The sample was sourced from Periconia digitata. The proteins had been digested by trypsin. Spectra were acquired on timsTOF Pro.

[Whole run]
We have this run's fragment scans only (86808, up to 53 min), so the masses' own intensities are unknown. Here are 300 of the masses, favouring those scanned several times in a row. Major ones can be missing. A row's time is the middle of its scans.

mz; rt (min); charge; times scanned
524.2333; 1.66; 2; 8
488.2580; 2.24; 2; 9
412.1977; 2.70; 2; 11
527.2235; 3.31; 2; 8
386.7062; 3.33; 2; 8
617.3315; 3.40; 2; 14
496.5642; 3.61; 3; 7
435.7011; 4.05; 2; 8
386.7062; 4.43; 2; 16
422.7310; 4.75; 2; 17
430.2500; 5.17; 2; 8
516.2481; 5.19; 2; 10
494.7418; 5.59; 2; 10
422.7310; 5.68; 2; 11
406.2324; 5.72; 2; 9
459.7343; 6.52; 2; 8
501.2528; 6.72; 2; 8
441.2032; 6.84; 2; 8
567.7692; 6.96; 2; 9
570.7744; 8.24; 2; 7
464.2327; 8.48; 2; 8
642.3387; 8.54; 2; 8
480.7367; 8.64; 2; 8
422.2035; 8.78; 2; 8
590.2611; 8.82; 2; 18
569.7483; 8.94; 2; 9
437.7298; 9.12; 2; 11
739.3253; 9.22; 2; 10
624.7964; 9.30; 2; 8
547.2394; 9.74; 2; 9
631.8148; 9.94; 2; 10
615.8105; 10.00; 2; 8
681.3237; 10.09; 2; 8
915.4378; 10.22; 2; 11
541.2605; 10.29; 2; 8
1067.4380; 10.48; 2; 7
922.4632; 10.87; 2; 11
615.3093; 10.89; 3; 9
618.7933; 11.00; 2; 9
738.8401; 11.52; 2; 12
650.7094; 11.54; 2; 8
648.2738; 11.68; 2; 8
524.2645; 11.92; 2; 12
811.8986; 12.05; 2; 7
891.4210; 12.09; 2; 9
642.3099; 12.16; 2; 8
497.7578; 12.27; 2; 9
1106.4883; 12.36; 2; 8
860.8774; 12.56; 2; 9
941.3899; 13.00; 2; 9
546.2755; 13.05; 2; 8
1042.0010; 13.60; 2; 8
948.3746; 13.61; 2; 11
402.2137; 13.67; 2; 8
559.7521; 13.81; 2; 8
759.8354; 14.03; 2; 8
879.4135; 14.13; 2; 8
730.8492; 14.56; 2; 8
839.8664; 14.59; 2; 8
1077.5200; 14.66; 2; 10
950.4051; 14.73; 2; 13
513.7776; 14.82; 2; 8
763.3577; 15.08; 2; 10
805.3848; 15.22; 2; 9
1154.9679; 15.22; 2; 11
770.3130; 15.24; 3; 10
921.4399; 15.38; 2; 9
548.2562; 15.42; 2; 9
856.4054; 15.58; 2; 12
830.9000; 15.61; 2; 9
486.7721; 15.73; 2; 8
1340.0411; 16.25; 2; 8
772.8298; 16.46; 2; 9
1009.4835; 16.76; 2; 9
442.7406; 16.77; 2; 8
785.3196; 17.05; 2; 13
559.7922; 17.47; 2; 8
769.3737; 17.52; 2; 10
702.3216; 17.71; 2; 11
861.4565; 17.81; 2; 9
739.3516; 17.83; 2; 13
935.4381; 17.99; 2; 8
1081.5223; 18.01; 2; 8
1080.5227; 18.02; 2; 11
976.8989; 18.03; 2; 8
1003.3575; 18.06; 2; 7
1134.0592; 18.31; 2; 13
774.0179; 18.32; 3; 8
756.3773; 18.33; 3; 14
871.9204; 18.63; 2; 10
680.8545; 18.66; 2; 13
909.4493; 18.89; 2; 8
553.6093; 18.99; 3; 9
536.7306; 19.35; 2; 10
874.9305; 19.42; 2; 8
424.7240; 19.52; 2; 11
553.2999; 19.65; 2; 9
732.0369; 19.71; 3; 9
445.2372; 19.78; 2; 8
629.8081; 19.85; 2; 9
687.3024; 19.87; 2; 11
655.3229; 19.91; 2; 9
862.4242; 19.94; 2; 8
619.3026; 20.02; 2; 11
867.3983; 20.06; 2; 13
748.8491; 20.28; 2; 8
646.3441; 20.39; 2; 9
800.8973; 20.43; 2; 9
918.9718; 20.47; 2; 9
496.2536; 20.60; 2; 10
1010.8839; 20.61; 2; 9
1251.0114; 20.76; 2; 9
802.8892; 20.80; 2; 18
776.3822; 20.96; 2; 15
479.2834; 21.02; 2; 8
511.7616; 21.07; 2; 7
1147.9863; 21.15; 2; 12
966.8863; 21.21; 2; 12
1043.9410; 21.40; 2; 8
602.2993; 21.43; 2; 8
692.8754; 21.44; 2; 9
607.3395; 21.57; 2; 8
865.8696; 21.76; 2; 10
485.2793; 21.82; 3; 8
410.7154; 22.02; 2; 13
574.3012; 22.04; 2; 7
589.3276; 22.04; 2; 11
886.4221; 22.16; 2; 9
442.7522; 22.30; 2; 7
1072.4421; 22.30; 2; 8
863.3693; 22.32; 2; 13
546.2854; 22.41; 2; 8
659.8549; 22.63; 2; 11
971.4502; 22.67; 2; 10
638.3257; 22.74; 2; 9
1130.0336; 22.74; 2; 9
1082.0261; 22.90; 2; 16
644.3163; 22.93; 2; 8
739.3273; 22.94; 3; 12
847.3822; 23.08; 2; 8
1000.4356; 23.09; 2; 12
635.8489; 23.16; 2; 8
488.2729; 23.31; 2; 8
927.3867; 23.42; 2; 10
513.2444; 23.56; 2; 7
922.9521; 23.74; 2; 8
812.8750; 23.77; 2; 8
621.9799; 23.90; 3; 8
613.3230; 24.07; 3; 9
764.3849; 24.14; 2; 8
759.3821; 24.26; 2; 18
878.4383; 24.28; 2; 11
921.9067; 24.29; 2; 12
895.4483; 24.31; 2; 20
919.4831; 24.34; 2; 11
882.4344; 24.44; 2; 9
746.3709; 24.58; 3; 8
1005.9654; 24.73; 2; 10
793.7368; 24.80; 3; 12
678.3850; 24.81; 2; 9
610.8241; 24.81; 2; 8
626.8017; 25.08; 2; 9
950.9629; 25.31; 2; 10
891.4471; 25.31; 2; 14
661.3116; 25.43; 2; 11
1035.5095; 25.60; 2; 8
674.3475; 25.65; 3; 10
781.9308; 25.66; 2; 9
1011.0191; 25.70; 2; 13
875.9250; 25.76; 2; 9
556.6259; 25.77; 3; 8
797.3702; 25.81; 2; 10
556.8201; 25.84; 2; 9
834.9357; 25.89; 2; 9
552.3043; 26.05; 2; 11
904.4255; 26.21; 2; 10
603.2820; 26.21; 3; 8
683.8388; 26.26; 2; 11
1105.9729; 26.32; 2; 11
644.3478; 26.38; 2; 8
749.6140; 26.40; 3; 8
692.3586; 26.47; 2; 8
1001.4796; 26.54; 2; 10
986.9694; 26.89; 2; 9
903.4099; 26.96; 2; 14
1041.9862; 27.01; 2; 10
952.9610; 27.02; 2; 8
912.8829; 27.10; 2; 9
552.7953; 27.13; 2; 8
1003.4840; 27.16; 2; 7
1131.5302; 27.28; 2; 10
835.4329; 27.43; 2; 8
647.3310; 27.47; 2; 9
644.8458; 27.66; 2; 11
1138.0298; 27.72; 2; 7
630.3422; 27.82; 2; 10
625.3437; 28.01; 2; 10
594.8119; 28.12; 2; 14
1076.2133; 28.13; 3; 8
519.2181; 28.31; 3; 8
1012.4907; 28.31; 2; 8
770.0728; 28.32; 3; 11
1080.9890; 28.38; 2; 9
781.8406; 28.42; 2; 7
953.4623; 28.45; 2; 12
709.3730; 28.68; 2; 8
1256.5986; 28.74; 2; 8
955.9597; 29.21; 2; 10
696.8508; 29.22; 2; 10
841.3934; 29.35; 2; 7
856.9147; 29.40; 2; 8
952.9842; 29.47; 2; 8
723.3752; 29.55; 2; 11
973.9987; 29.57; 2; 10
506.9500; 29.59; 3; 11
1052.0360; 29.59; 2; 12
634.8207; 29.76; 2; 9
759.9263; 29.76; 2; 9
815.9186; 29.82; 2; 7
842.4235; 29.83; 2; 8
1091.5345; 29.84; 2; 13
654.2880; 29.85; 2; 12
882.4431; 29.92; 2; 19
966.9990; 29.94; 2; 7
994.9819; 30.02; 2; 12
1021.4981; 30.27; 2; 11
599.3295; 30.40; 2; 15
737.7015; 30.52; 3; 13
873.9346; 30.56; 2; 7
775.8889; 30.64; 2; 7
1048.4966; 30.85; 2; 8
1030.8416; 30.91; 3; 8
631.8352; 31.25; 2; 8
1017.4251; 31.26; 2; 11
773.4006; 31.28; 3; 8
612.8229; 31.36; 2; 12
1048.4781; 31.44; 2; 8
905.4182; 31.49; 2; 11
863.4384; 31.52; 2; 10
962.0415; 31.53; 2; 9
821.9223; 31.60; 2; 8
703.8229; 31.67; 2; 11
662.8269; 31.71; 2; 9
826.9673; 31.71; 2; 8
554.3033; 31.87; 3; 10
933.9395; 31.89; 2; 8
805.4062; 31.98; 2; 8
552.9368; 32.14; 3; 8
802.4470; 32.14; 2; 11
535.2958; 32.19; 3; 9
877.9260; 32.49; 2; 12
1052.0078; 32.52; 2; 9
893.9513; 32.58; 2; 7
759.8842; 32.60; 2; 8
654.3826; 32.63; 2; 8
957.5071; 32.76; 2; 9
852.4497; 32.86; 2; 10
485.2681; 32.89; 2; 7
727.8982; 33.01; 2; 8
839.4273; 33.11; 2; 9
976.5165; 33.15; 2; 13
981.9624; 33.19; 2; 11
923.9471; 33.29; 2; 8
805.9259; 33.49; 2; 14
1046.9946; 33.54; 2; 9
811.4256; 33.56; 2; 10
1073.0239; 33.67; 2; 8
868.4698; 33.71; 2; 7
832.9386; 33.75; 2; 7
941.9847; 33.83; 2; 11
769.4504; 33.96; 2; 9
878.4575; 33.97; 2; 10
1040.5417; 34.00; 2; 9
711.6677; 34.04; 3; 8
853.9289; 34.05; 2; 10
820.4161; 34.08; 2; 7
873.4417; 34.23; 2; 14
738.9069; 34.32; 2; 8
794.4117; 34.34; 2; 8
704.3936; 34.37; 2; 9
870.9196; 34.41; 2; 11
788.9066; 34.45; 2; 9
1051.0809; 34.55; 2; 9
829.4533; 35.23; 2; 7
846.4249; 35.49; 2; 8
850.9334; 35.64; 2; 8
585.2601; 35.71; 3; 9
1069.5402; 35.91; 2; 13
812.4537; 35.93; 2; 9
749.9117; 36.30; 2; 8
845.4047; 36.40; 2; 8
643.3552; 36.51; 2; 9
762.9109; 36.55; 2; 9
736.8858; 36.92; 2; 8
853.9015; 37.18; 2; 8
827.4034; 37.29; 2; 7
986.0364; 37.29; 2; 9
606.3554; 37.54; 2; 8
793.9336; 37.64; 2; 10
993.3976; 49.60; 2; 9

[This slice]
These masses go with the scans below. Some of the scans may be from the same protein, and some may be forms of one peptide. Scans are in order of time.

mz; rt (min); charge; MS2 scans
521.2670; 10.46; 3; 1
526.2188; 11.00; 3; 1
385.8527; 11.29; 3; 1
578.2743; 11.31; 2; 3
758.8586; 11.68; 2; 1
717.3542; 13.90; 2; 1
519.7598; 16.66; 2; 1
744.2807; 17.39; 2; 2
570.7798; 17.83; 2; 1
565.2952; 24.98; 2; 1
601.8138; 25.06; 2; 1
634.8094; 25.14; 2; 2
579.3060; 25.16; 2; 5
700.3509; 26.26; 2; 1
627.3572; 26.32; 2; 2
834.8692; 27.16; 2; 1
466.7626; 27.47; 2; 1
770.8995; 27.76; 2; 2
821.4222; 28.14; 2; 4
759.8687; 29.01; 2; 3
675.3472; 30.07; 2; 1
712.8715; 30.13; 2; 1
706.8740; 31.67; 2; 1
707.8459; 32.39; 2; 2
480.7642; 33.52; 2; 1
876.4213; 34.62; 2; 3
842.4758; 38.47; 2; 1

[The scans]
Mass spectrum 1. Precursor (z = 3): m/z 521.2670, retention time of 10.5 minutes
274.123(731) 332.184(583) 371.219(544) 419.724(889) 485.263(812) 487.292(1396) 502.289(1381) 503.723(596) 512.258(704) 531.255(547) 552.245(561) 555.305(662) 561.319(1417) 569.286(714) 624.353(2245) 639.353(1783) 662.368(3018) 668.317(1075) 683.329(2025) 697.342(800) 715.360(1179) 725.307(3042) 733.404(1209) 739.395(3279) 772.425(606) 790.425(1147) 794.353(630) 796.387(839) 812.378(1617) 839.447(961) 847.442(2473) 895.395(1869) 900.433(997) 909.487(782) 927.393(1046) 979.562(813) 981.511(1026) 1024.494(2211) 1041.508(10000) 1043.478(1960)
Annotated peaks:
* 561.319 = y5
* 662.368 = y6
* 733.404 = y7
* 790.425 = y8
* 847.442 = y9
* 715.360 = b7
* 900.433 = b10
* 772.425 = y8-18
* 697.342 = b7-18
* 812.378 = b9-17
Shortlist:
#1 KEIAEGSGGATAETIK, 0.90
Source protein: Ubiquitin-conjugating enzyme E2 1 (PDIGIT_LOCUS6433, A0A9W4XLY6)

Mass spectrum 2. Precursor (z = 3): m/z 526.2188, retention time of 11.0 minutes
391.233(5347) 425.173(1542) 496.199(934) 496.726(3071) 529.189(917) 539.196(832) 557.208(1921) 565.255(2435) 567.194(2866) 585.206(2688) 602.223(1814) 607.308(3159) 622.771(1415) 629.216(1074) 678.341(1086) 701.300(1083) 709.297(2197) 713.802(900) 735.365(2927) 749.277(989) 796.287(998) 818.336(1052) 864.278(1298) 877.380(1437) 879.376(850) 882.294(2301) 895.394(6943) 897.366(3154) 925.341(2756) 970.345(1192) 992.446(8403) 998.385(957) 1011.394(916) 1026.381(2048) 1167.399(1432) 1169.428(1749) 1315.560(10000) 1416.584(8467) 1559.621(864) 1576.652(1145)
Annotated peaks:
* 391.233 = y3
* 607.308 = y5
* 678.341 = y6
* 735.365 = y7
* 895.394 = y8
* 992.446 = y9
* 496.726 = y9^2+
* 565.255 = y10^2+
* 622.771 = y11^2+
* 1315.560 = y12
* 585.206 = b5
* 970.345 = b9
* 529.189 = b10^2+
* 877.380 = y8-18
* 567.194 = b5-18
* 557.208 = a5
* 1576.652 = precursor
* 425.173 = internal-TADH
* 602.223 = internal-PC(+57.02)GASE
Shortlist:
#1 C(+57.02)TADHPC(+57.02)GASEPFK, 0.99
Source protein: DUF7707 domain-containing protein (PDIGIT_LOCUS2005, A0A9W4U531)

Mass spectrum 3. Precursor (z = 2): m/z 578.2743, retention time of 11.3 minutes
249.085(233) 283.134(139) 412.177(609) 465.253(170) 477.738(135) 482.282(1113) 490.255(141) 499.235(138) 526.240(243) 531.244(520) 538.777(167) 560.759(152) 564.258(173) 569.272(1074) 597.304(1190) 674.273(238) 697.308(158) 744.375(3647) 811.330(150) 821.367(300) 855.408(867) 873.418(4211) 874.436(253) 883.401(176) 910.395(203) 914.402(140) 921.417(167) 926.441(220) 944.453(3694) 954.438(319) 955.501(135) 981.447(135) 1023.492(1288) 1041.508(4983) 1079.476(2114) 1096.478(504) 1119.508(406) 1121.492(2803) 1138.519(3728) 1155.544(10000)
Annotated peaks:
* 482.282 = y4
* 597.304 = y5
* 744.375 = y6
* 873.418 = y7
* 944.453 = y8
* 1041.508 = y9
* 283.134 = b3
* 412.177 = b4
* 674.273 = b6
* 811.330 = b7
* 910.395 = b8
* 981.447 = b9
* 465.253 = y4-17
* 855.408 = y7-18
* 926.441 = y8-18
* 1023.492 = y9-18
* 569.272 = precursor-18^2+
* 1155.544 = precursor
Shortlist:
#1 NPAEFDHVAR, 0.99
Source protein: Ubiquitin-conjugating enzyme E2 1 (PDIGIT_LOCUS6433, A0A9W4XLY6)

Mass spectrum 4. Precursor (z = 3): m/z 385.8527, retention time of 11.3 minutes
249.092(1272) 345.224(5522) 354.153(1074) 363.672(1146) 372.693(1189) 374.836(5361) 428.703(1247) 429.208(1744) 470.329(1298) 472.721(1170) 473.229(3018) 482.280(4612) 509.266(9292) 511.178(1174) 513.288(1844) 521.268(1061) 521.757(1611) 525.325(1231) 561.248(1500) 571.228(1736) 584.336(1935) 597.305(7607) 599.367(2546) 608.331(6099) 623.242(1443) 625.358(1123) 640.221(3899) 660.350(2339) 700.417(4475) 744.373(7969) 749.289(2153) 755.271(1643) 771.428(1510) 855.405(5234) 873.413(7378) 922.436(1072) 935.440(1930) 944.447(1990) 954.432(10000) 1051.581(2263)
The same neutral mass as scan 3, at another charge and at about the same time. Recurring here: that scan's y4, y5, y6, y7 and y8.
Annotated peaks:
* 345.224 = y3
* 482.280 = y4
* 597.305 = y5
* 744.373 = y6
* 372.693 = y6^2+
* 873.413 = y7
* 944.447 = y8
* 472.721 = y8^2+
* 855.405 = y7-18
* 428.703 = y7-17^2+
Shortlist:
#1 NPAEFDHVAR, 0.99
Source protein: Ubiquitin-conjugating enzyme E2 1 (PDIGIT_LOCUS6433, A0A9W4XLY6)

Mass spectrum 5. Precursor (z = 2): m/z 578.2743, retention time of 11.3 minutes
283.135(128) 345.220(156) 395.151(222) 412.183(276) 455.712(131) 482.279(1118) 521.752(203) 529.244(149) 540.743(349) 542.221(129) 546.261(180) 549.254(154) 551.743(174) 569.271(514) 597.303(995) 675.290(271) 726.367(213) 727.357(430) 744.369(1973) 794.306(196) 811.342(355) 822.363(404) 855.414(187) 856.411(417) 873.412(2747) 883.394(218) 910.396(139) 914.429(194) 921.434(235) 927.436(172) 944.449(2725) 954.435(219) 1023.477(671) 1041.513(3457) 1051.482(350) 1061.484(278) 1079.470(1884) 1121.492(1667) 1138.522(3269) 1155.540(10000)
Same precursor as scan 3 and at about the same time. Recurring here: scan 3's b7, b8, y4, y5, y6, y7, y8 and y9.
Annotated peaks:
* 345.220 = y3
* 482.279 = y4
* 597.303 = y5
* 744.369 = y6
* 873.412 = y7
* 944.449 = y8
* 1041.513 = y9
* 283.135 = b3
* 412.183 = b4
* 811.342 = b7
* 910.396 = b8
* 726.367 = y6-18
* 727.357 = y6-17
* 855.414 = y7-18
* 927.436 = y8-17
* 1023.477 = y9-18
* 395.151 = b4-17
* 542.221 = b5-17
* 794.306 = b7-17
* 569.271 = precursor-18^2+
* 1155.540 = precursor
Shortlist:
#1 NPAEFDHVAR, 0.99
Source protein: Ubiquitin-conjugating enzyme E2 1 (PDIGIT_LOCUS6433, A0A9W4XLY6)

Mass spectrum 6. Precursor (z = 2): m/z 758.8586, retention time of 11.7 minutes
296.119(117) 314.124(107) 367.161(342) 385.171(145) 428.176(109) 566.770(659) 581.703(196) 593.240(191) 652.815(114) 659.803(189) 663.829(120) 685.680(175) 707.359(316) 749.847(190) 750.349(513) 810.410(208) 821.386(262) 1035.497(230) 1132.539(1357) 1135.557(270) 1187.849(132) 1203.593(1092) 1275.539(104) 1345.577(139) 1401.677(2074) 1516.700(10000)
Annotated peaks:
* 707.359 = y6
* 821.386 = y7
* 1035.497 = y9
* 1132.539 = y10
* 566.770 = y10^2+
* 1203.593 = y11
* 652.815 = y12^2+
* 1401.677 = y13
* 385.171 = b4
* 296.119 = b3-18
* 367.161 = b4-18
* 749.847 = precursor-18^2+
* 750.349 = precursor-17^2+
* 1516.700 = precursor
Shortlist:
#1 DPTAPDVNPNHSPR, 0.99
Source protein: Arrestin-like N-terminal domain-containing protein (PDIGIT_LOCUS12617, A0A9W4UMK3)

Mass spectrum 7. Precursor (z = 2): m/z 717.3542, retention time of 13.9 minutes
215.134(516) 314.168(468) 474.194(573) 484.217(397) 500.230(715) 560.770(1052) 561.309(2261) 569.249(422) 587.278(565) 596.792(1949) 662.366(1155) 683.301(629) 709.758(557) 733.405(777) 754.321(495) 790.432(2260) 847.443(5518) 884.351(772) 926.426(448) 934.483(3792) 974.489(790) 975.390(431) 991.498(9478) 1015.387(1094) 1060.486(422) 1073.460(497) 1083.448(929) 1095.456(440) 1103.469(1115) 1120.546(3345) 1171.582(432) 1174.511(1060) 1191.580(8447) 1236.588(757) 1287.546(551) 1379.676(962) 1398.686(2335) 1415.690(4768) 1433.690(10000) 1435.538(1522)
Relative to scan 1, the neutral mass is about 128.09 Da lighter. Shared peaks include that scan's y5, y6, y7, y8 and y9.
Annotated peaks:
* 561.309 = y5
* 662.366 = y6
* 733.405 = y7
* 790.432 = y8
* 847.443 = y9
* 934.483 = y10
* 991.498 = y11
* 1120.546 = y12
* 560.770 = y12^2+
* 1191.580 = y13
* 314.168 = b3
* 500.230 = b5
* 1073.460 = b12
* 1174.511 = b13
* 974.489 = y11-17
* 587.278 = y13-18^2+
* 569.249 = b6-18
* 683.301 = b8-18
* 754.321 = b9-18
* 926.426 = b11-18
* 215.134 = a2
Shortlist:
#1 EIAEGSGGATAETIK, 0.99
Source protein: Ubiquitin-conjugating enzyme E2 1 (PDIGIT_LOCUS6433, A0A9W4XLY6)

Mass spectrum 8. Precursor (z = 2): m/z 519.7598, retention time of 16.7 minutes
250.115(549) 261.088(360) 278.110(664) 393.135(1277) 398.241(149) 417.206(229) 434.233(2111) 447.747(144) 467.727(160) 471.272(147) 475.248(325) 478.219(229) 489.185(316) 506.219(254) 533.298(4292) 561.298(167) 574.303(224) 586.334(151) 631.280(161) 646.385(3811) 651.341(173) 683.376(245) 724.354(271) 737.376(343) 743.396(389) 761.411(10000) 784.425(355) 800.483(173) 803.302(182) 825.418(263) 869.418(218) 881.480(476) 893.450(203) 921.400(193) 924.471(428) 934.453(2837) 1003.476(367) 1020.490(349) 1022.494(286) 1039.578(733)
Annotated peaks:
* 434.233 = y4
* 533.298 = y5
* 646.385 = y6
* 761.411 = y7
* 924.471 = y8
* 278.110 = b2
* 393.135 = b3
* 506.219 = b4
* 417.206 = y4-17
* 743.396 = y7-18
* 261.088 = b2-17
* 489.185 = b4-17
* 250.115 = a2
Shortlist:
#1 NYDIVTGTR, 0.99
Source protein: Dolichol-phosphate mannosyltransferase subunit 1 (PDIGIT_LOCUS13287, A0A9W4XYP8)

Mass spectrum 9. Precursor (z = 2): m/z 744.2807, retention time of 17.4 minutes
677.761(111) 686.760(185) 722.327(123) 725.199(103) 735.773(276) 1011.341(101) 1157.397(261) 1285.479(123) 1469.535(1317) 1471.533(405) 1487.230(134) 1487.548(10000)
Annotated peaks: -
Shortlist: no reliable match

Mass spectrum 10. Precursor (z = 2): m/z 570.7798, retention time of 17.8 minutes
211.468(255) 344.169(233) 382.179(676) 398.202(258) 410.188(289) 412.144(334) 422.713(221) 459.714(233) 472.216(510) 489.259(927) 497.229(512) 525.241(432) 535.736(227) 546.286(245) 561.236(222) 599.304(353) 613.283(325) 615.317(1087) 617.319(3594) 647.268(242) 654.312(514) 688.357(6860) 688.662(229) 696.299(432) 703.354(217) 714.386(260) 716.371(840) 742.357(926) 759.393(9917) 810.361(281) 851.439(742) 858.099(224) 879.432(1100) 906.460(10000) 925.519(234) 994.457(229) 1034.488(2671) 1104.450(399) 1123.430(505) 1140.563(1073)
Annotated peaks:
* 489.259 = y4
* 617.319 = y5
* 688.357 = y6
* 759.393 = y7
* 906.460 = y8
* 994.457 = b9
* 599.304 = y5-18
* 1140.563 = precursor
Shortlist:
#1 AYFAAQDNIK, 0.99
Source protein: Mitochondrial inner membrane protease ATP23 (PDIGIT_LOCUS10240, A0A9W4XX63)

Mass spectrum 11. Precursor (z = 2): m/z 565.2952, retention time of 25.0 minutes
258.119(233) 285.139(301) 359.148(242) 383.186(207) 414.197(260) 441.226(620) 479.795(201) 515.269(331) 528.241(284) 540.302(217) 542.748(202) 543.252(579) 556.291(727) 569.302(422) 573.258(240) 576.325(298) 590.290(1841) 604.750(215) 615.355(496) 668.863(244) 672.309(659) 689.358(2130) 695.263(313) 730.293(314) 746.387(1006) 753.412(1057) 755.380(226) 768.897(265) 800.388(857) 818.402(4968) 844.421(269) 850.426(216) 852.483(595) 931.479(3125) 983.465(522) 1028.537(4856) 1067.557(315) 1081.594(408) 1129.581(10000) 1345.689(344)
Annotated peaks:
* 590.290 = y4
* 689.358 = y5
* 818.402 = y6
* 931.479 = y7
* 1028.537 = y8
* 441.226 = b4
* 540.302 = b5
* 983.465 = b8
* 573.258 = y4-17
* 800.388 = y6-18
* 556.291 = precursor-18^2+
* 1129.581 = precursor
* 543.252 = internal-EVWQ
Shortlist:
#1 TPLEVWQEK, 0.99
Source protein: Large ribosomal subunit protein uL23m (PDIGIT_LOCUS506, A0A9W4XJJ4)

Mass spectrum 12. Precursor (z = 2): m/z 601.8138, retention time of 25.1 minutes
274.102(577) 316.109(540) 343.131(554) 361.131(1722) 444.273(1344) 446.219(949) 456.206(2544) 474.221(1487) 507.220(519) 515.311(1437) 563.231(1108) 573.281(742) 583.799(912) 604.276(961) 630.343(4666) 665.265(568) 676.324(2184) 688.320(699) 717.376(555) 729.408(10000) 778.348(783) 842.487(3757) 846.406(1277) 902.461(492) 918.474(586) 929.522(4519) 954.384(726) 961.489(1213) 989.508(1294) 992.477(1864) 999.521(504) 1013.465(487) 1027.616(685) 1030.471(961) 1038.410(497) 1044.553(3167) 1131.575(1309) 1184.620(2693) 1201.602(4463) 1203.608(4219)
Annotated peaks:
* 444.273 = y4
* 515.311 = y5
* 630.343 = y6
* 729.408 = y7
* 842.487 = y8
* 929.522 = y9
* 1044.553 = y10
* 1131.575 = y11
* 274.102 = b3
* 361.131 = b4
* 474.221 = b5
* 573.281 = b6
* 688.320 = b7
* 343.131 = b4-18
* 456.206 = b5-18
* 446.219 = a5
Shortlist:
#1 ASDSLVDASPLK, 0.99
Source protein: 3-isopropylmalate dehydrogenase (PDIGIT_LOCUS9710, A0A9W4XT36)

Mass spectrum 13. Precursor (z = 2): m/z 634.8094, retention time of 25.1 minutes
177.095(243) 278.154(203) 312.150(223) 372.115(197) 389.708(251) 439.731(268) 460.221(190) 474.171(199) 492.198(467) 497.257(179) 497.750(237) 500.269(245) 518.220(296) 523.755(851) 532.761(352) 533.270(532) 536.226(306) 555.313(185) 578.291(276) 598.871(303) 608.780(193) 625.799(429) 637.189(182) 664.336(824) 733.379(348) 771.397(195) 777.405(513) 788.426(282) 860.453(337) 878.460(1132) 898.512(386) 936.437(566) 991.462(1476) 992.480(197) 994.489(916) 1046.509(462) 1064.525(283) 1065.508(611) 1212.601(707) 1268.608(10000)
Annotated peaks:
* 278.154 = y2
* 536.226 = y4
* 664.336 = y5
* 777.405 = y6
* 878.460 = y7
* 439.731 = y7^2+
* 497.257 = y8^2+
* 1064.525 = y9
* 532.761 = y9^2+
* 492.198 = b5
* 733.379 = b7
* 991.462 = b9
* 518.220 = y4-18
* 860.453 = y7-18
* 1046.509 = y9-18
* 523.755 = y9-18^2+
* 625.799 = precursor-18^2+
* 1268.608 = precursor
* 500.269 = internal-LKEE
Shortlist:
#1 GFADTLKEEMK, 0.99
Source protein: Golgi apparatus membrane protein TVP18 (PDIGIT_LOCUS13738, A0A9W4UUF9)

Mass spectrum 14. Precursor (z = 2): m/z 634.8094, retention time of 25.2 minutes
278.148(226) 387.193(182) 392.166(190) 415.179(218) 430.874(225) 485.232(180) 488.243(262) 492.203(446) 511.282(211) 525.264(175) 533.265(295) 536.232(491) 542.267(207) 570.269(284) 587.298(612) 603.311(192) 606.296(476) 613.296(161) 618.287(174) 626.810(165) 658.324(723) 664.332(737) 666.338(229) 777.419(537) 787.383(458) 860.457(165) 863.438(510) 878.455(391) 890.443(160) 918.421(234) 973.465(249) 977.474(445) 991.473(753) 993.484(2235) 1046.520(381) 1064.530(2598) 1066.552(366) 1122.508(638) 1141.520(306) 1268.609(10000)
Same precursor as scan 13 and at about the same time. The peaks in common include scan 13's b5, b9, y2, y4, y5, y6, y7 and y9.
Annotated peaks:
* 278.148 = y2
* 536.232 = y4
* 664.332 = y5
* 777.419 = y6
* 878.455 = y7
* 993.484 = y8
* 1064.530 = y9
* 606.296 = y10^2+
* 492.203 = b5
* 991.473 = b9
* 1122.508 = b10
* 860.457 = y7-18
* 488.243 = y8-18^2+
* 1046.520 = y9-18
* 973.465 = b9-18
* 1268.609 = precursor
Shortlist:
#1 GFADTLKEEMK, 0.99
Source protein: Golgi apparatus membrane protein TVP18 (PDIGIT_LOCUS13738, A0A9W4UUF9)

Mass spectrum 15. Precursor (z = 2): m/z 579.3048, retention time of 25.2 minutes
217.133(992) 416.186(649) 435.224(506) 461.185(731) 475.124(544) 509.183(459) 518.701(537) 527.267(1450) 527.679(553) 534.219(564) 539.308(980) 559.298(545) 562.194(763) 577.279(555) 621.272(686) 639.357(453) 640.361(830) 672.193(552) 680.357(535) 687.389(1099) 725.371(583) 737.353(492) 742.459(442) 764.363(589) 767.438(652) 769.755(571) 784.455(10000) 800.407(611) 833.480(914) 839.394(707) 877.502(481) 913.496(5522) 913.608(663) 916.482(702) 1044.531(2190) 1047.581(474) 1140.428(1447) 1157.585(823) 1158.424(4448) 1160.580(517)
Annotated peaks:
* 784.455 = y7
* 913.496 = y8
* 1044.531 = y9
* 767.438 = y7-17
* 217.133 = a2
Shortlist:
#1 IMEPVEQLAK, 0.90
Source protein: Nucleolar protein NOP52 variant (PDIGIT_LOCUS935, A0A9W4XDK0)

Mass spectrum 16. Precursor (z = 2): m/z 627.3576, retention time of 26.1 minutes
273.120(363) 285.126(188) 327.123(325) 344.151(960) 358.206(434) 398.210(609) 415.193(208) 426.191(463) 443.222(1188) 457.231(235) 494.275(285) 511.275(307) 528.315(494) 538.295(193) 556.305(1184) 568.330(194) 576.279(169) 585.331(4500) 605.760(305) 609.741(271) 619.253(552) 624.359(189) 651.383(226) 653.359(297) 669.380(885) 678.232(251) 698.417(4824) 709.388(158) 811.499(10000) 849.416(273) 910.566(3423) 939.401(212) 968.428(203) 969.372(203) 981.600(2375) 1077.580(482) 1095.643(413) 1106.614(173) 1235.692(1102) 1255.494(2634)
Annotated peaks:
* 358.206 = y4
* 528.315 = y6
* 585.331 = y7
* 698.417 = y8
* 811.499 = y9
* 910.566 = y10
* 981.600 = y11
* 1095.643 = y12
* 273.120 = b3
* 344.151 = b4
* 443.222 = b5
* 556.305 = b6
* 426.191 = b5-17
* 538.295 = b6-18
* 651.383 = b7-18
* 709.388 = b8-17
Shortlist:
#1 SANAVILGAVGGPK, 0.99
Source protein: 3-isopropylmalate dehydrogenase (PDIGIT_LOCUS9710, A0A9W4XT36)

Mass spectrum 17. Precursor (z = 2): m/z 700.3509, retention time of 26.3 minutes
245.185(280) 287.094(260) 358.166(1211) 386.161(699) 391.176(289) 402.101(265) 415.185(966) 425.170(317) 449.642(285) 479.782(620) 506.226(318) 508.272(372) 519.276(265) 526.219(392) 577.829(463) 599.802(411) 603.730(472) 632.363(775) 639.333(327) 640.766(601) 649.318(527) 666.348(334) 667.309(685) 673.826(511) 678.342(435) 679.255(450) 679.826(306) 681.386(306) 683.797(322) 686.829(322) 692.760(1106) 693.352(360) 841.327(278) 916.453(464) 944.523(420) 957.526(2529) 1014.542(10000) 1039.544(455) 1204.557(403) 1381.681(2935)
Annotated peaks:
* 519.276 = y5
* 632.363 = y6
* 957.526 = y9
* 1014.542 = y10
* 287.094 = b4
* 386.161 = b5
* 425.170 = b6-18
* 639.333 = internal-PEVIAE
Shortlist:
#1 GGDGVGPEVIAEATK, 0.90
Source protein: 3-isopropylmalate dehydrogenase (PDIGIT_LOCUS9710, A0A9W4XT36)

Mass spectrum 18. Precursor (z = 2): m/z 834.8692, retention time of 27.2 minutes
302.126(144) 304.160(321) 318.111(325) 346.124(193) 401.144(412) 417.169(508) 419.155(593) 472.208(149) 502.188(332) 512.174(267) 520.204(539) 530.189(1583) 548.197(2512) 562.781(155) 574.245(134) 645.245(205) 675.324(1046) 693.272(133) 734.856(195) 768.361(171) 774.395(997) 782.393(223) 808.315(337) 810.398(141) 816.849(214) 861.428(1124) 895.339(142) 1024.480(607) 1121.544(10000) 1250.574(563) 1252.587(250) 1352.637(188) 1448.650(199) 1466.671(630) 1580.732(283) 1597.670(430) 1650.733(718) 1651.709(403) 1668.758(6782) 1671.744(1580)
Annotated peaks:
* 304.160 = y2
* 675.324 = y5
* 774.395 = y6
* 861.428 = y7
* 1024.480 = y8
* 1121.544 = y9
* 1250.574 = y10
* 1466.671 = y12
* 1597.670 = y13
* 318.111 = b3
* 419.155 = b4
* 548.197 = b5
* 645.245 = b6
* 808.315 = b7
* 895.339 = b8
* 1448.650 = y12-18
* 401.144 = b4-18
* 530.189 = b5-18
* 520.204 = a5
* 346.124 = internal-DTE
Shortlist:
#1 AMDTEPYSVEEIER, 0.99
Source protein: 3-isopropylmalate dehydrogenase (PDIGIT_LOCUS9710, A0A9W4XT36)

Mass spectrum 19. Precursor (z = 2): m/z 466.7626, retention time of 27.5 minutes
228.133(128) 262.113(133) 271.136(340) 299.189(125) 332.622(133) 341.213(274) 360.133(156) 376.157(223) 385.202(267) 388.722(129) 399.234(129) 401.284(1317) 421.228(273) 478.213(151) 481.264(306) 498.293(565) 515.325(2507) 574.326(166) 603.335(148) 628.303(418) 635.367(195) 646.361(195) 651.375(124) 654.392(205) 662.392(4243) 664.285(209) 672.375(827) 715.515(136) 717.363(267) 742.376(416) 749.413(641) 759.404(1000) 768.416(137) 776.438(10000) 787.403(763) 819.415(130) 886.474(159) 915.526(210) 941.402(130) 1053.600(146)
Annotated peaks:
* 401.284 = y3
* 515.325 = y4
* 662.392 = y5
* 776.438 = y6
* 388.722 = y6^2+
* 271.136 = b3
* 498.293 = y4-17
* 759.404 = y6-17
* 628.303 = b6-17
* 228.133 = internal-NI
* 341.213 = internal-NII
* 376.157 = internal-NFN
Shortlist:
#1 GVNFNIIR, 0.99
Source protein: 3-isopropylmalate dehydrogenase (PDIGIT_LOCUS9710, A0A9W4XT36)

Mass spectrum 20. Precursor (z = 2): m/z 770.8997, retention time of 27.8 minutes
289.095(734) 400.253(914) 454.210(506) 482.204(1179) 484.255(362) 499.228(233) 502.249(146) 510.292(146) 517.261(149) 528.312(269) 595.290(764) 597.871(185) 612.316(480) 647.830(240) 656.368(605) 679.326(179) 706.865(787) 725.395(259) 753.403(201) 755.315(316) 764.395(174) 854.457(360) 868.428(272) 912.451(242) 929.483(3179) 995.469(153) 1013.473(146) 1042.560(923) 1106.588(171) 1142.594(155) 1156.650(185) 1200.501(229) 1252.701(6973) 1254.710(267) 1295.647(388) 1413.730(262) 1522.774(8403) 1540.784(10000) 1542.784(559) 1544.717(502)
Annotated peaks:
* 400.253 = y4
* 528.312 = y5
* 656.368 = y6
* 929.483 = y8
* 1042.560 = y9
* 1252.701 = y11
* 706.865 = y12^2+
* 289.095 = b2
* 499.228 = b4
* 612.316 = b5
* 1013.473 = b8
* 912.451 = y8-17
* 482.204 = b4-17
* 595.290 = b5-17
* 755.315 = b6-17
* 995.469 = b8-18
* 1540.784 = precursor
* 484.255 = internal-C(+57.02)PLI
* 725.395 = internal-PLIC(+57.02)LQ
Shortlist:
#1 QC(+57.02)PLIC(+57.02)LQQPGVK, 0.99
Source protein: DUF7707 domain-containing protein (PDIGIT_LOCUS2005, A0A9W4U531)

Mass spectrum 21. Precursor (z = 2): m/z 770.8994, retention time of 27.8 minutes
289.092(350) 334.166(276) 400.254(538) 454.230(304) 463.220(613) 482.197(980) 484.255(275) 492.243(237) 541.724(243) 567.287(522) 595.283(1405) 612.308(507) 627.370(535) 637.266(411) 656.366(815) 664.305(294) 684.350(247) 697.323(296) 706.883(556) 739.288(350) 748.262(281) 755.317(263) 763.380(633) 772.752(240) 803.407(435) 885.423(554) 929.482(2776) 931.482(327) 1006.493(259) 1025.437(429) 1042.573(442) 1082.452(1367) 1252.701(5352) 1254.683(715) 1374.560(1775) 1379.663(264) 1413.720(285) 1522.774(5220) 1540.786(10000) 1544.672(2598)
Same precursor as scan 20 and at about the same time. The peaks in common include that scan's b2, b5, y4, y6, y8, y9 and y11.
Annotated peaks:
* 400.254 = y4
* 656.366 = y6
* 929.482 = y8
* 1042.573 = y9
* 1252.701 = y11
* 706.883 = y12^2+
* 289.092 = b2
* 612.308 = b5
* 885.423 = b7
* 482.197 = b4-17
* 595.283 = b5-17
* 755.317 = b6-17
* 1540.786 = precursor
* 484.255 = internal-C(+57.02)PLI
Shortlist:
#1 QC(+57.02)PLIC(+57.02)LQQPGVK, 0.99
Source protein: DUF7707 domain-containing protein (PDIGIT_LOCUS2005, A0A9W4U531)

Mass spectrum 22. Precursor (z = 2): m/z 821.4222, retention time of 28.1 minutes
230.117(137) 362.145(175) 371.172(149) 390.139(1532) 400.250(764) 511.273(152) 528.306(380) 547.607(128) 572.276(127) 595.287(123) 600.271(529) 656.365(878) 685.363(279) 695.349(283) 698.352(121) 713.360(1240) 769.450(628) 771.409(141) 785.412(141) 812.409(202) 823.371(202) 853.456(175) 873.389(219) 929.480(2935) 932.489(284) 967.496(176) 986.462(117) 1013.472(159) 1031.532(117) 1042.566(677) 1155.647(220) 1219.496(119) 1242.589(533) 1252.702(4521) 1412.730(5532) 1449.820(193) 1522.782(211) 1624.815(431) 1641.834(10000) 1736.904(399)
Relative to scan 20, the neutral mass is about 101.04 Da heavier. Shared peaks include scan 20's y4, y5, y6, y8, y9 and y11. Moved by the same mass: scan 20's b2 to 390.139 (b3 here), b4 to 600.271 (b5 here), b5 to 713.360 (b6 here).
Annotated peaks:
* 400.250 = y4
* 528.306 = y5
* 656.365 = y6
* 769.450 = y7
* 929.480 = y8
* 1042.566 = y9
* 1155.647 = y10
* 1252.702 = y11
* 1412.730 = y12
* 230.117 = b2
* 390.139 = b3
* 600.271 = b5
* 713.360 = b6
* 873.389 = b7
* 986.462 = b8
* 1242.589 = b10
* 698.352 = y12-17^2+
* 695.349 = b6-18
* 362.145 = a3
* 685.363 = a6
* 812.409 = precursor-18^2+
* 1641.834 = precursor
* 371.172 = internal-C(+57.02)PL
Shortlist:
#1 TQC(+57.02)PLIC(+57.02)LQQPGVK, 0.99
Source protein: DUF7707 domain-containing protein (PDIGIT_LOCUS2005, A0A9W4U531)

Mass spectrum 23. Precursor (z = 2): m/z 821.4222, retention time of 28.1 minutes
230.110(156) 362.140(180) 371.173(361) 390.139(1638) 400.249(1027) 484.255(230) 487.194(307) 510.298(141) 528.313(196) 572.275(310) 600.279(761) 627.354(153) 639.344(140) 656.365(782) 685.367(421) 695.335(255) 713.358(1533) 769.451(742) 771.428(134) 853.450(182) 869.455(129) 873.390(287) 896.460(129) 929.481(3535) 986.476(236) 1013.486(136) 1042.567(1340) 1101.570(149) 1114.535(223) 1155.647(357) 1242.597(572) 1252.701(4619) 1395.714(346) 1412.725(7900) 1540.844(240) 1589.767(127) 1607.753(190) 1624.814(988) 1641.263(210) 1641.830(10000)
The same precursor as scan 22 and at about the same time. Shared peaks include scan 22's y5, y6, y7, y8, y9, y10, y11 and y12.
Annotated peaks:
* 400.249 = y4
* 528.313 = y5
* 656.365 = y6
* 769.451 = y7
* 929.481 = y8
* 1042.567 = y9
* 1155.647 = y10
* 1252.701 = y11
* 1412.725 = y12
* 230.110 = b2
* 390.139 = b3
* 487.194 = b4
* 600.279 = b5
* 713.358 = b6
* 873.390 = b7
* 986.476 = b8
* 1114.535 = b9
* 1242.597 = b10
* 639.344 = y6-17
* 1395.714 = y12-17
* 362.140 = a3
* 685.367 = a6
* 1641.830 = precursor
* 371.173 = internal-C(+57.02)PL
* 484.255 = internal-C(+57.02)PLI
Shortlist:
#1 TQC(+57.02)PLIC(+57.02)LQQPGVK, 0.99
Source protein: DUF7707 domain-containing protein (PDIGIT_LOCUS2005, A0A9W4U531)

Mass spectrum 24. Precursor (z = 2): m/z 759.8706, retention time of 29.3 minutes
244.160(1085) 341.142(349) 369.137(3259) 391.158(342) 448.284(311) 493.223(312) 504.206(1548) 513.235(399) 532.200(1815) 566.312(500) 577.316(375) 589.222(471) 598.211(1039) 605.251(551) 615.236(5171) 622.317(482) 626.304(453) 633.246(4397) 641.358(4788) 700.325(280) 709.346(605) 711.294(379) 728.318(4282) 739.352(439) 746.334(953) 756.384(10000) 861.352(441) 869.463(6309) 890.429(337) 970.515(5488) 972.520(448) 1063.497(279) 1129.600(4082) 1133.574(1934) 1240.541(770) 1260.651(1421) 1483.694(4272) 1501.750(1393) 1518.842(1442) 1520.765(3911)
Annotated peaks:
* 641.358 = y6
* 756.384 = y7
* 869.463 = y8
* 970.515 = y9
* 1133.574 = y10
* 739.352 = y7-17
* 622.317 = y11-18^2+
* 369.137 = b3-17
* 532.200 = b4-17
* 633.246 = b5-17
* 746.334 = b6-17
* 861.352 = b7-17
* 493.223 = internal-YTID
Shortlist:
#1 QEQYTIDPNSVPK, 0.90
Source protein: DUF7707 domain-containing protein (PDIGIT_LOCUS2005, A0A9W4U531)

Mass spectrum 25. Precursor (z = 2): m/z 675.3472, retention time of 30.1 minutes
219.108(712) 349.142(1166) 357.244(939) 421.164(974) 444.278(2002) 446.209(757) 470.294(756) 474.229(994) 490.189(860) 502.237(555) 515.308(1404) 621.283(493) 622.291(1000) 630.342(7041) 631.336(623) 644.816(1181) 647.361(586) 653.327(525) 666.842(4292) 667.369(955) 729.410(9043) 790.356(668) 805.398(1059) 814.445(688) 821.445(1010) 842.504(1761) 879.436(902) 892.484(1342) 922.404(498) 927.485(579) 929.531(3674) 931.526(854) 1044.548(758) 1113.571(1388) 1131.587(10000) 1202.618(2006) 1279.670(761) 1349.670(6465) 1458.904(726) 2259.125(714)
Relative to scan 12, this peptide measures about 147.07 Da heavier. The peaks in common include scan 12's y4, y5, y6, y7, y9, y10 and y11. Moved by the same mass: that scan's b3 to 421.164 (b4 here), b5 to 621.283 (b6 here).
Annotated peaks:
* 357.244 = y3
* 444.278 = y4
* 515.308 = y5
* 630.342 = y6
* 729.410 = y7
* 929.531 = y9
* 1044.548 = y10
* 1131.587 = y11
* 1202.618 = y12
* 219.108 = b2
* 421.164 = b4
* 621.283 = b6
* 1113.571 = y11-18
* 490.189 = b5-18
* 666.842 = precursor-17^2+
Shortlist:
#1 FASDSLVDASPLK, 0.99
Source protein: 3-isopropylmalate dehydrogenase (PDIGIT_LOCUS9710, A0A9W4XT36)

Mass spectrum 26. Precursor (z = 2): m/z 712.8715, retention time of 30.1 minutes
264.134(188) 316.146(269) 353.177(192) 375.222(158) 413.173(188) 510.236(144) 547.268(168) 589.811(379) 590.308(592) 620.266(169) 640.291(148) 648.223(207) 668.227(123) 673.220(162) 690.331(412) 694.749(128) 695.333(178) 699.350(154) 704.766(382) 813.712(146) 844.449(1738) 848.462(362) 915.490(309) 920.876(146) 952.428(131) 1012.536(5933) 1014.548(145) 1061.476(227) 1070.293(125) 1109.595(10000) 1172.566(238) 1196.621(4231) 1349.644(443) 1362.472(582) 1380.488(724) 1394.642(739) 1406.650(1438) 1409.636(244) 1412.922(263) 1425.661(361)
Annotated peaks:
* 375.222 = y3
* 844.449 = y7
* 915.490 = y8
* 1012.536 = y9
* 1109.595 = y10
* 1196.621 = y11
* 316.146 = b3
* 589.811 = y11-18^2+
* 590.308 = y11-17^2+
* 353.177 = internal-SPPA
Shortlist:
#1 VESPPAPVWSLDK, 0.99
Source protein: 3-isopropylmalate dehydrogenase (PDIGIT_LOCUS9710, A0A9W4XT36)

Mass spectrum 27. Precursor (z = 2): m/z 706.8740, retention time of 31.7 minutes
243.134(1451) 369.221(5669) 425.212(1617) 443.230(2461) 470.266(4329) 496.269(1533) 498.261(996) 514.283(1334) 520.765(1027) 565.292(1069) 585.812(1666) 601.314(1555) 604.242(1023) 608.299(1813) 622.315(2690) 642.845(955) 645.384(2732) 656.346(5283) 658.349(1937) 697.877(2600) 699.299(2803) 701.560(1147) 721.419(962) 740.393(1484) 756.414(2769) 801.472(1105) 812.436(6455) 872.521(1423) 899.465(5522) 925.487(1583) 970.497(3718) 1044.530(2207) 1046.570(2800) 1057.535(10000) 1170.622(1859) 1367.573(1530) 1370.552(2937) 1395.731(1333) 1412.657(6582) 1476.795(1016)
Annotated peaks:
* 369.221 = y3
* 470.266 = y4
* 656.346 = y5
* 812.436 = y7
* 899.465 = y8
* 970.497 = y9
* 1057.535 = y10
* 1170.622 = y11
* 585.812 = y11^2+
* 243.134 = b2
* 514.283 = b5
* 601.314 = b6
* 1044.530 = b10
* 496.269 = b5-18
Shortlist:
#1 ELLSASGVWTPPR, 0.99
Source protein: Ribosomal RNA-processing protein 42 (PDIGIT_LOCUS502, A0A9W4U3H5)

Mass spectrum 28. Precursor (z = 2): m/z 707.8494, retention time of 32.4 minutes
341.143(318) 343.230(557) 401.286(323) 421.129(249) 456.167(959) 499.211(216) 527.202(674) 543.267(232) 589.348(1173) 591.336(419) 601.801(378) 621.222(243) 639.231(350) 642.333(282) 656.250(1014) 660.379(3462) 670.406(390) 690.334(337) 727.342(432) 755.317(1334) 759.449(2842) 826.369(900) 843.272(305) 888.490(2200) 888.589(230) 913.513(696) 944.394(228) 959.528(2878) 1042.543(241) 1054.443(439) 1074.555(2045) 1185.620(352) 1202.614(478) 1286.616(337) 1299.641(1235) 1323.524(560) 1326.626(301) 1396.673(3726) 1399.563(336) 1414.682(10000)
Annotated peaks:
* 401.286 = y3
* 589.348 = y5
* 660.379 = y6
* 759.449 = y7
* 888.490 = y8
* 959.528 = y9
* 1074.555 = y10
* 1202.614 = y11
* 601.801 = y11^2+
* 341.143 = b3
* 456.167 = b4
* 527.202 = b5
* 656.250 = b6
* 755.317 = b7
* 639.231 = b6-17
* 499.211 = a5
* 1414.682 = precursor
Shortlist:
#1 DPQDAEVAGMLIR, 0.99
Source protein: Ubiquitin-conjugating enzyme E2 1 (PDIGIT_LOCUS6433, A0A9W4XLY6)

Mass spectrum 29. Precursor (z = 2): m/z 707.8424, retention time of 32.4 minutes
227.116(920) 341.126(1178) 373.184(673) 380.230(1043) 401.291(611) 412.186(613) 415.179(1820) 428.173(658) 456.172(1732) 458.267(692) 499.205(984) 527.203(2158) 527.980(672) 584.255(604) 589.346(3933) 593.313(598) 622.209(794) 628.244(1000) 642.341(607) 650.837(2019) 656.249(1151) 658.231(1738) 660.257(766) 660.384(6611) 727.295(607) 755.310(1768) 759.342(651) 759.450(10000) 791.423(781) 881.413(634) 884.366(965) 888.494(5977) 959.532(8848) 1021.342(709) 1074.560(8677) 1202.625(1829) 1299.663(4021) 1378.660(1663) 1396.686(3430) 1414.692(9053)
The same precursor as scan 28 and at about the same time. Recurring here: scan 28's y3, y5, y6, y7, y8, y9, y10 and y11.
Annotated peaks:
* 401.291 = y3
* 589.346 = y5
* 660.384 = y6
* 759.450 = y7
* 380.230 = y7^2+
* 888.494 = y8
* 959.532 = y9
* 1074.560 = y10
* 1202.625 = y11
* 1299.663 = y12
* 456.172 = b4
* 527.203 = b5
* 656.249 = b6
* 755.310 = b7
* 428.173 = a4
* 1414.692 = precursor
* 415.179 = internal-DAEV
Shortlist:
#1 DPQDAEVAGMLIR, 0.99
Source protein: Ubiquitin-conjugating enzyme E2 1 (PDIGIT_LOCUS6433, A0A9W4XLY6)

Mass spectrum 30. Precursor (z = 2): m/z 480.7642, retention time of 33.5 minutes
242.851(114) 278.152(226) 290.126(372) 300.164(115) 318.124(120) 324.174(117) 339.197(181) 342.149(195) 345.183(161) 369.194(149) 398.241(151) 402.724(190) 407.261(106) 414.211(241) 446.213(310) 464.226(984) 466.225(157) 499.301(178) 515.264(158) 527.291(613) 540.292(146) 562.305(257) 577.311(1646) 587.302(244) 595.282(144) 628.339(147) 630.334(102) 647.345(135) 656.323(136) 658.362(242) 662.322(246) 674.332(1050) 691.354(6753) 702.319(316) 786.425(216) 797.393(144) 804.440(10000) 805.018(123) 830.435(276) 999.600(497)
Annotated peaks:
* 278.152 = y2
* 464.226 = y3
* 577.311 = y4
* 691.354 = y5
* 804.440 = y6
* 402.724 = y6^2+
* 674.332 = y5-17
* 797.393 = b7-17
* 318.124 = internal-WM
* 414.211 = internal-NLW
* 527.291 = internal-LNLW
Shortlist:
#1 GVLNLWMK, 0.95
Source protein: Dolichol-phosphate mannosyltransferase subunit 1 (PDIGIT_LOCUS13287, A0A9W4XYP8)

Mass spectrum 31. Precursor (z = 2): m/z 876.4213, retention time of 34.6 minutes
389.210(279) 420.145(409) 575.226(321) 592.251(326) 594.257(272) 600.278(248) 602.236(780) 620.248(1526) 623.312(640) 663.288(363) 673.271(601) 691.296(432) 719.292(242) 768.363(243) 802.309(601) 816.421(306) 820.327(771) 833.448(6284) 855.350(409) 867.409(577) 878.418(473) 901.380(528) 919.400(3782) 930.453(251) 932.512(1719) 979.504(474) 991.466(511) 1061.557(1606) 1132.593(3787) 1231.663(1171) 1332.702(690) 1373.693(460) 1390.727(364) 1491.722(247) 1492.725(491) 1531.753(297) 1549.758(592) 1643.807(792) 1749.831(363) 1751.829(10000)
Annotated peaks:
* 389.210 = y3
* 623.312 = y5
* 833.448 = y7
* 932.512 = y8
* 1061.557 = y9
* 1132.593 = y10
* 1231.663 = y11
* 1332.702 = y12
* 1492.725 = y13
* 1549.758 = y14
* 620.248 = b6
* 691.296 = b7
* 820.327 = b8
* 919.400 = b9
* 816.421 = y7-17
* 1531.753 = y14-18
* 602.236 = b6-18
* 673.271 = b7-18
* 802.309 = b8-18
* 901.380 = b9-18
* 592.251 = a6
* 663.288 = a7
* 867.409 = precursor-18^2+
* 1751.829 = precursor
Shortlist:
#1 AMGC(+57.02)TVAEVPISFVDR, 0.99
Source protein: Dolichol-phosphate mannosyltransferase subunit 1 (PDIGIT_LOCUS13287, A0A9W4XYP8)

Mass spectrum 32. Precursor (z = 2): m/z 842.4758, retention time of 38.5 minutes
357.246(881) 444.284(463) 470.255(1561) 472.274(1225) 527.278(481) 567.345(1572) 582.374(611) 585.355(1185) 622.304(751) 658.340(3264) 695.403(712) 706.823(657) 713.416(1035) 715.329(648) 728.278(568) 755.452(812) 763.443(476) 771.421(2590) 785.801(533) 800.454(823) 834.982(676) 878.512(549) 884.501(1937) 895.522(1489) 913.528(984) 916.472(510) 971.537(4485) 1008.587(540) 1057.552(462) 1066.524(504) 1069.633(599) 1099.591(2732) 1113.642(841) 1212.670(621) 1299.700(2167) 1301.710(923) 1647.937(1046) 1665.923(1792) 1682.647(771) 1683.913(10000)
Annotated peaks:
* 470.255 = y4
* 658.340 = y6
* 771.421 = y7
* 884.501 = y8
* 971.537 = y9
* 1099.591 = y10
* 1212.670 = y11
* 1299.700 = y12
* 763.443 = y14^2+
* 472.274 = b5
* 585.355 = b6
* 713.416 = b7
* 800.454 = b8
* 913.528 = b9
* 1113.642 = b11
* 567.345 = b6-18
* 695.403 = b7-18
* 895.522 = b9-18
* 1008.587 = b10-18
Shortlist:
#1 SALISLQSLLSTPEPK, 0.99
Source protein: Ubiquitin-conjugating enzyme E2 1 (PDIGIT_LOCUS6433, A0A9W4XLY6)

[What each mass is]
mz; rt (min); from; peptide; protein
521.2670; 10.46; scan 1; KEIAEGSGGATAETIK; Ubiquitin-conjugating enzyme E2 1 (A0A9W4XLY6)
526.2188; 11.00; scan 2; C(+57.02)TADHPC(+57.02)GASEPFK; DUF7707 domain-containing protein (A0A9W4U531)
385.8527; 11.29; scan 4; NPAEFDHVAR; Ubiquitin-conjugating enzyme E2 1 (A0A9W4XLY6)
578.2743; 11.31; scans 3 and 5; NPAEFDHVAR; Ubiquitin-conjugating enzyme E2 1 (A0A9W4XLY6)
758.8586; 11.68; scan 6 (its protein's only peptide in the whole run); DPTAPDVNPNHSPR; Arrestin-like N-terminal domain-containing protein (A0A9W4UMK3) (rests on one peptide)
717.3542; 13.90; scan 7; EIAEGSGGATAETIK; Ubiquitin-conjugating enzyme E2 1 (A0A9W4XLY6)
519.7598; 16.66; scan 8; NYDIVTGTR; Dolichol-phosphate mannosyltransferase subunit 1 (A0A9W4XYP8)
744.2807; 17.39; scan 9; unknown; -
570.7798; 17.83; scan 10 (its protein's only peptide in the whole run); AYFAAQDNIK; Mitochondrial inner membrane protease ATP23 (A0A9W4XX63) (rests on one peptide)
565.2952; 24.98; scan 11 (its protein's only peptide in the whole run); TPLEVWQEK; Large ribosomal subunit protein uL23m (A0A9W4XJJ4) (rests on one peptide)
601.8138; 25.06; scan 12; ASDSLVDASPLK; 3-isopropylmalate dehydrogenase (A0A9W4XT36)
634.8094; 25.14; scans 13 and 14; GFADTLKEEMK; Golgi apparatus membrane protein TVP18 (A0A9W4UUF9)
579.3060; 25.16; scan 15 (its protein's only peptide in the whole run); IMEPVEQLAK; Nucleolar protein NOP52 variant (A0A9W4XDK0) (rests on one peptide)
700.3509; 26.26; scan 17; GGDGVGPEVIAEATK; 3-isopropylmalate dehydrogenase (A0A9W4XT36)
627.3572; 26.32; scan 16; SANAVILGAVGGPK; 3-isopropylmalate dehydrogenase (A0A9W4XT36)
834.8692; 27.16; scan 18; AMDTEPYSVEEIER; 3-isopropylmalate dehydrogenase (A0A9W4XT36)
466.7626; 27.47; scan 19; GVNFNIIR; 3-isopropylmalate dehydrogenase (A0A9W4XT36)
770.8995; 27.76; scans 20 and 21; QC(+57.02)PLIC(+57.02)LQQPGVK; DUF7707 domain-containing protein (A0A9W4U531)
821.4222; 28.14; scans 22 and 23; TQC(+57.02)PLIC(+57.02)LQQPGVK; DUF7707 domain-containing protein (A0A9W4U531)
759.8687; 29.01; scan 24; QEQYTIDPNSVPK; DUF7707 domain-containing protein (A0A9W4U531)
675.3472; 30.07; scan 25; FASDSLVDASPLK; 3-isopropylmalate dehydrogenase (A0A9W4XT36)
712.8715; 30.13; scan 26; VESPPAPVWSLDK; 3-isopropylmalate dehydrogenase (A0A9W4XT36)
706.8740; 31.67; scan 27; ELLSASGVWTPPR; Ribosomal RNA-processing protein 42 (A0A9W4U3H5)
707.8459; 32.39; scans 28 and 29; DPQDAEVAGMLIR; Ubiquitin-conjugating enzyme E2 1 (A0A9W4XLY6)
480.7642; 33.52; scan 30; GVLNLWMK; Dolichol-phosphate mannosyltransferase subunit 1 (A0A9W4XYP8)
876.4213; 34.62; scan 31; AMGC(+57.02)TVAEVPISFVDR; Dolichol-phosphate mannosyltransferase subunit 1 (A0A9W4XYP8)
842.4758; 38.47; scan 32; SALISLQSLLSTPEPK; Ubiquitin-conjugating enzyme E2 1 (A0A9W4XLY6)

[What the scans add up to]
- Scans 1, 3, 4, 5, 7, 28, 29 and 32: 5 peptides of Ubiquitin-conjugating enzyme E2 1 (PDIGIT_LOCUS6433, A0A9W4XLY6). These scans cover residues 182-220 and 232-247 of its 321 residues.
- Scans 2, 20, 21, 22, 23 and 24: 4 peptides of DUF7707 domain-containing protein (PDIGIT_LOCUS2005, A0A9W4U531). These scans cover residues 19-31, 43-56 and 117-130 of its 201 residues.
- Scans 8, 30 and 31: 3 peptides of Dolichol-phosphate mannosyltransferase subunit 1 (PDIGIT_LOCUS13287, A0A9W4XYP8). These scans cover residues 164-172, 244-259 and 277-284 of its 285 residues.
- Scans 12, 16, 17, 18, 19, 25 and 26: 7 peptides of 3-isopropylmalate dehydrogenase (PDIGIT_LOCUS9710, A0A9W4XT36). These scans cover residues 10-24, 66-79, 109-121, 127-134, 154-167 and 178-190 of its 365 residues.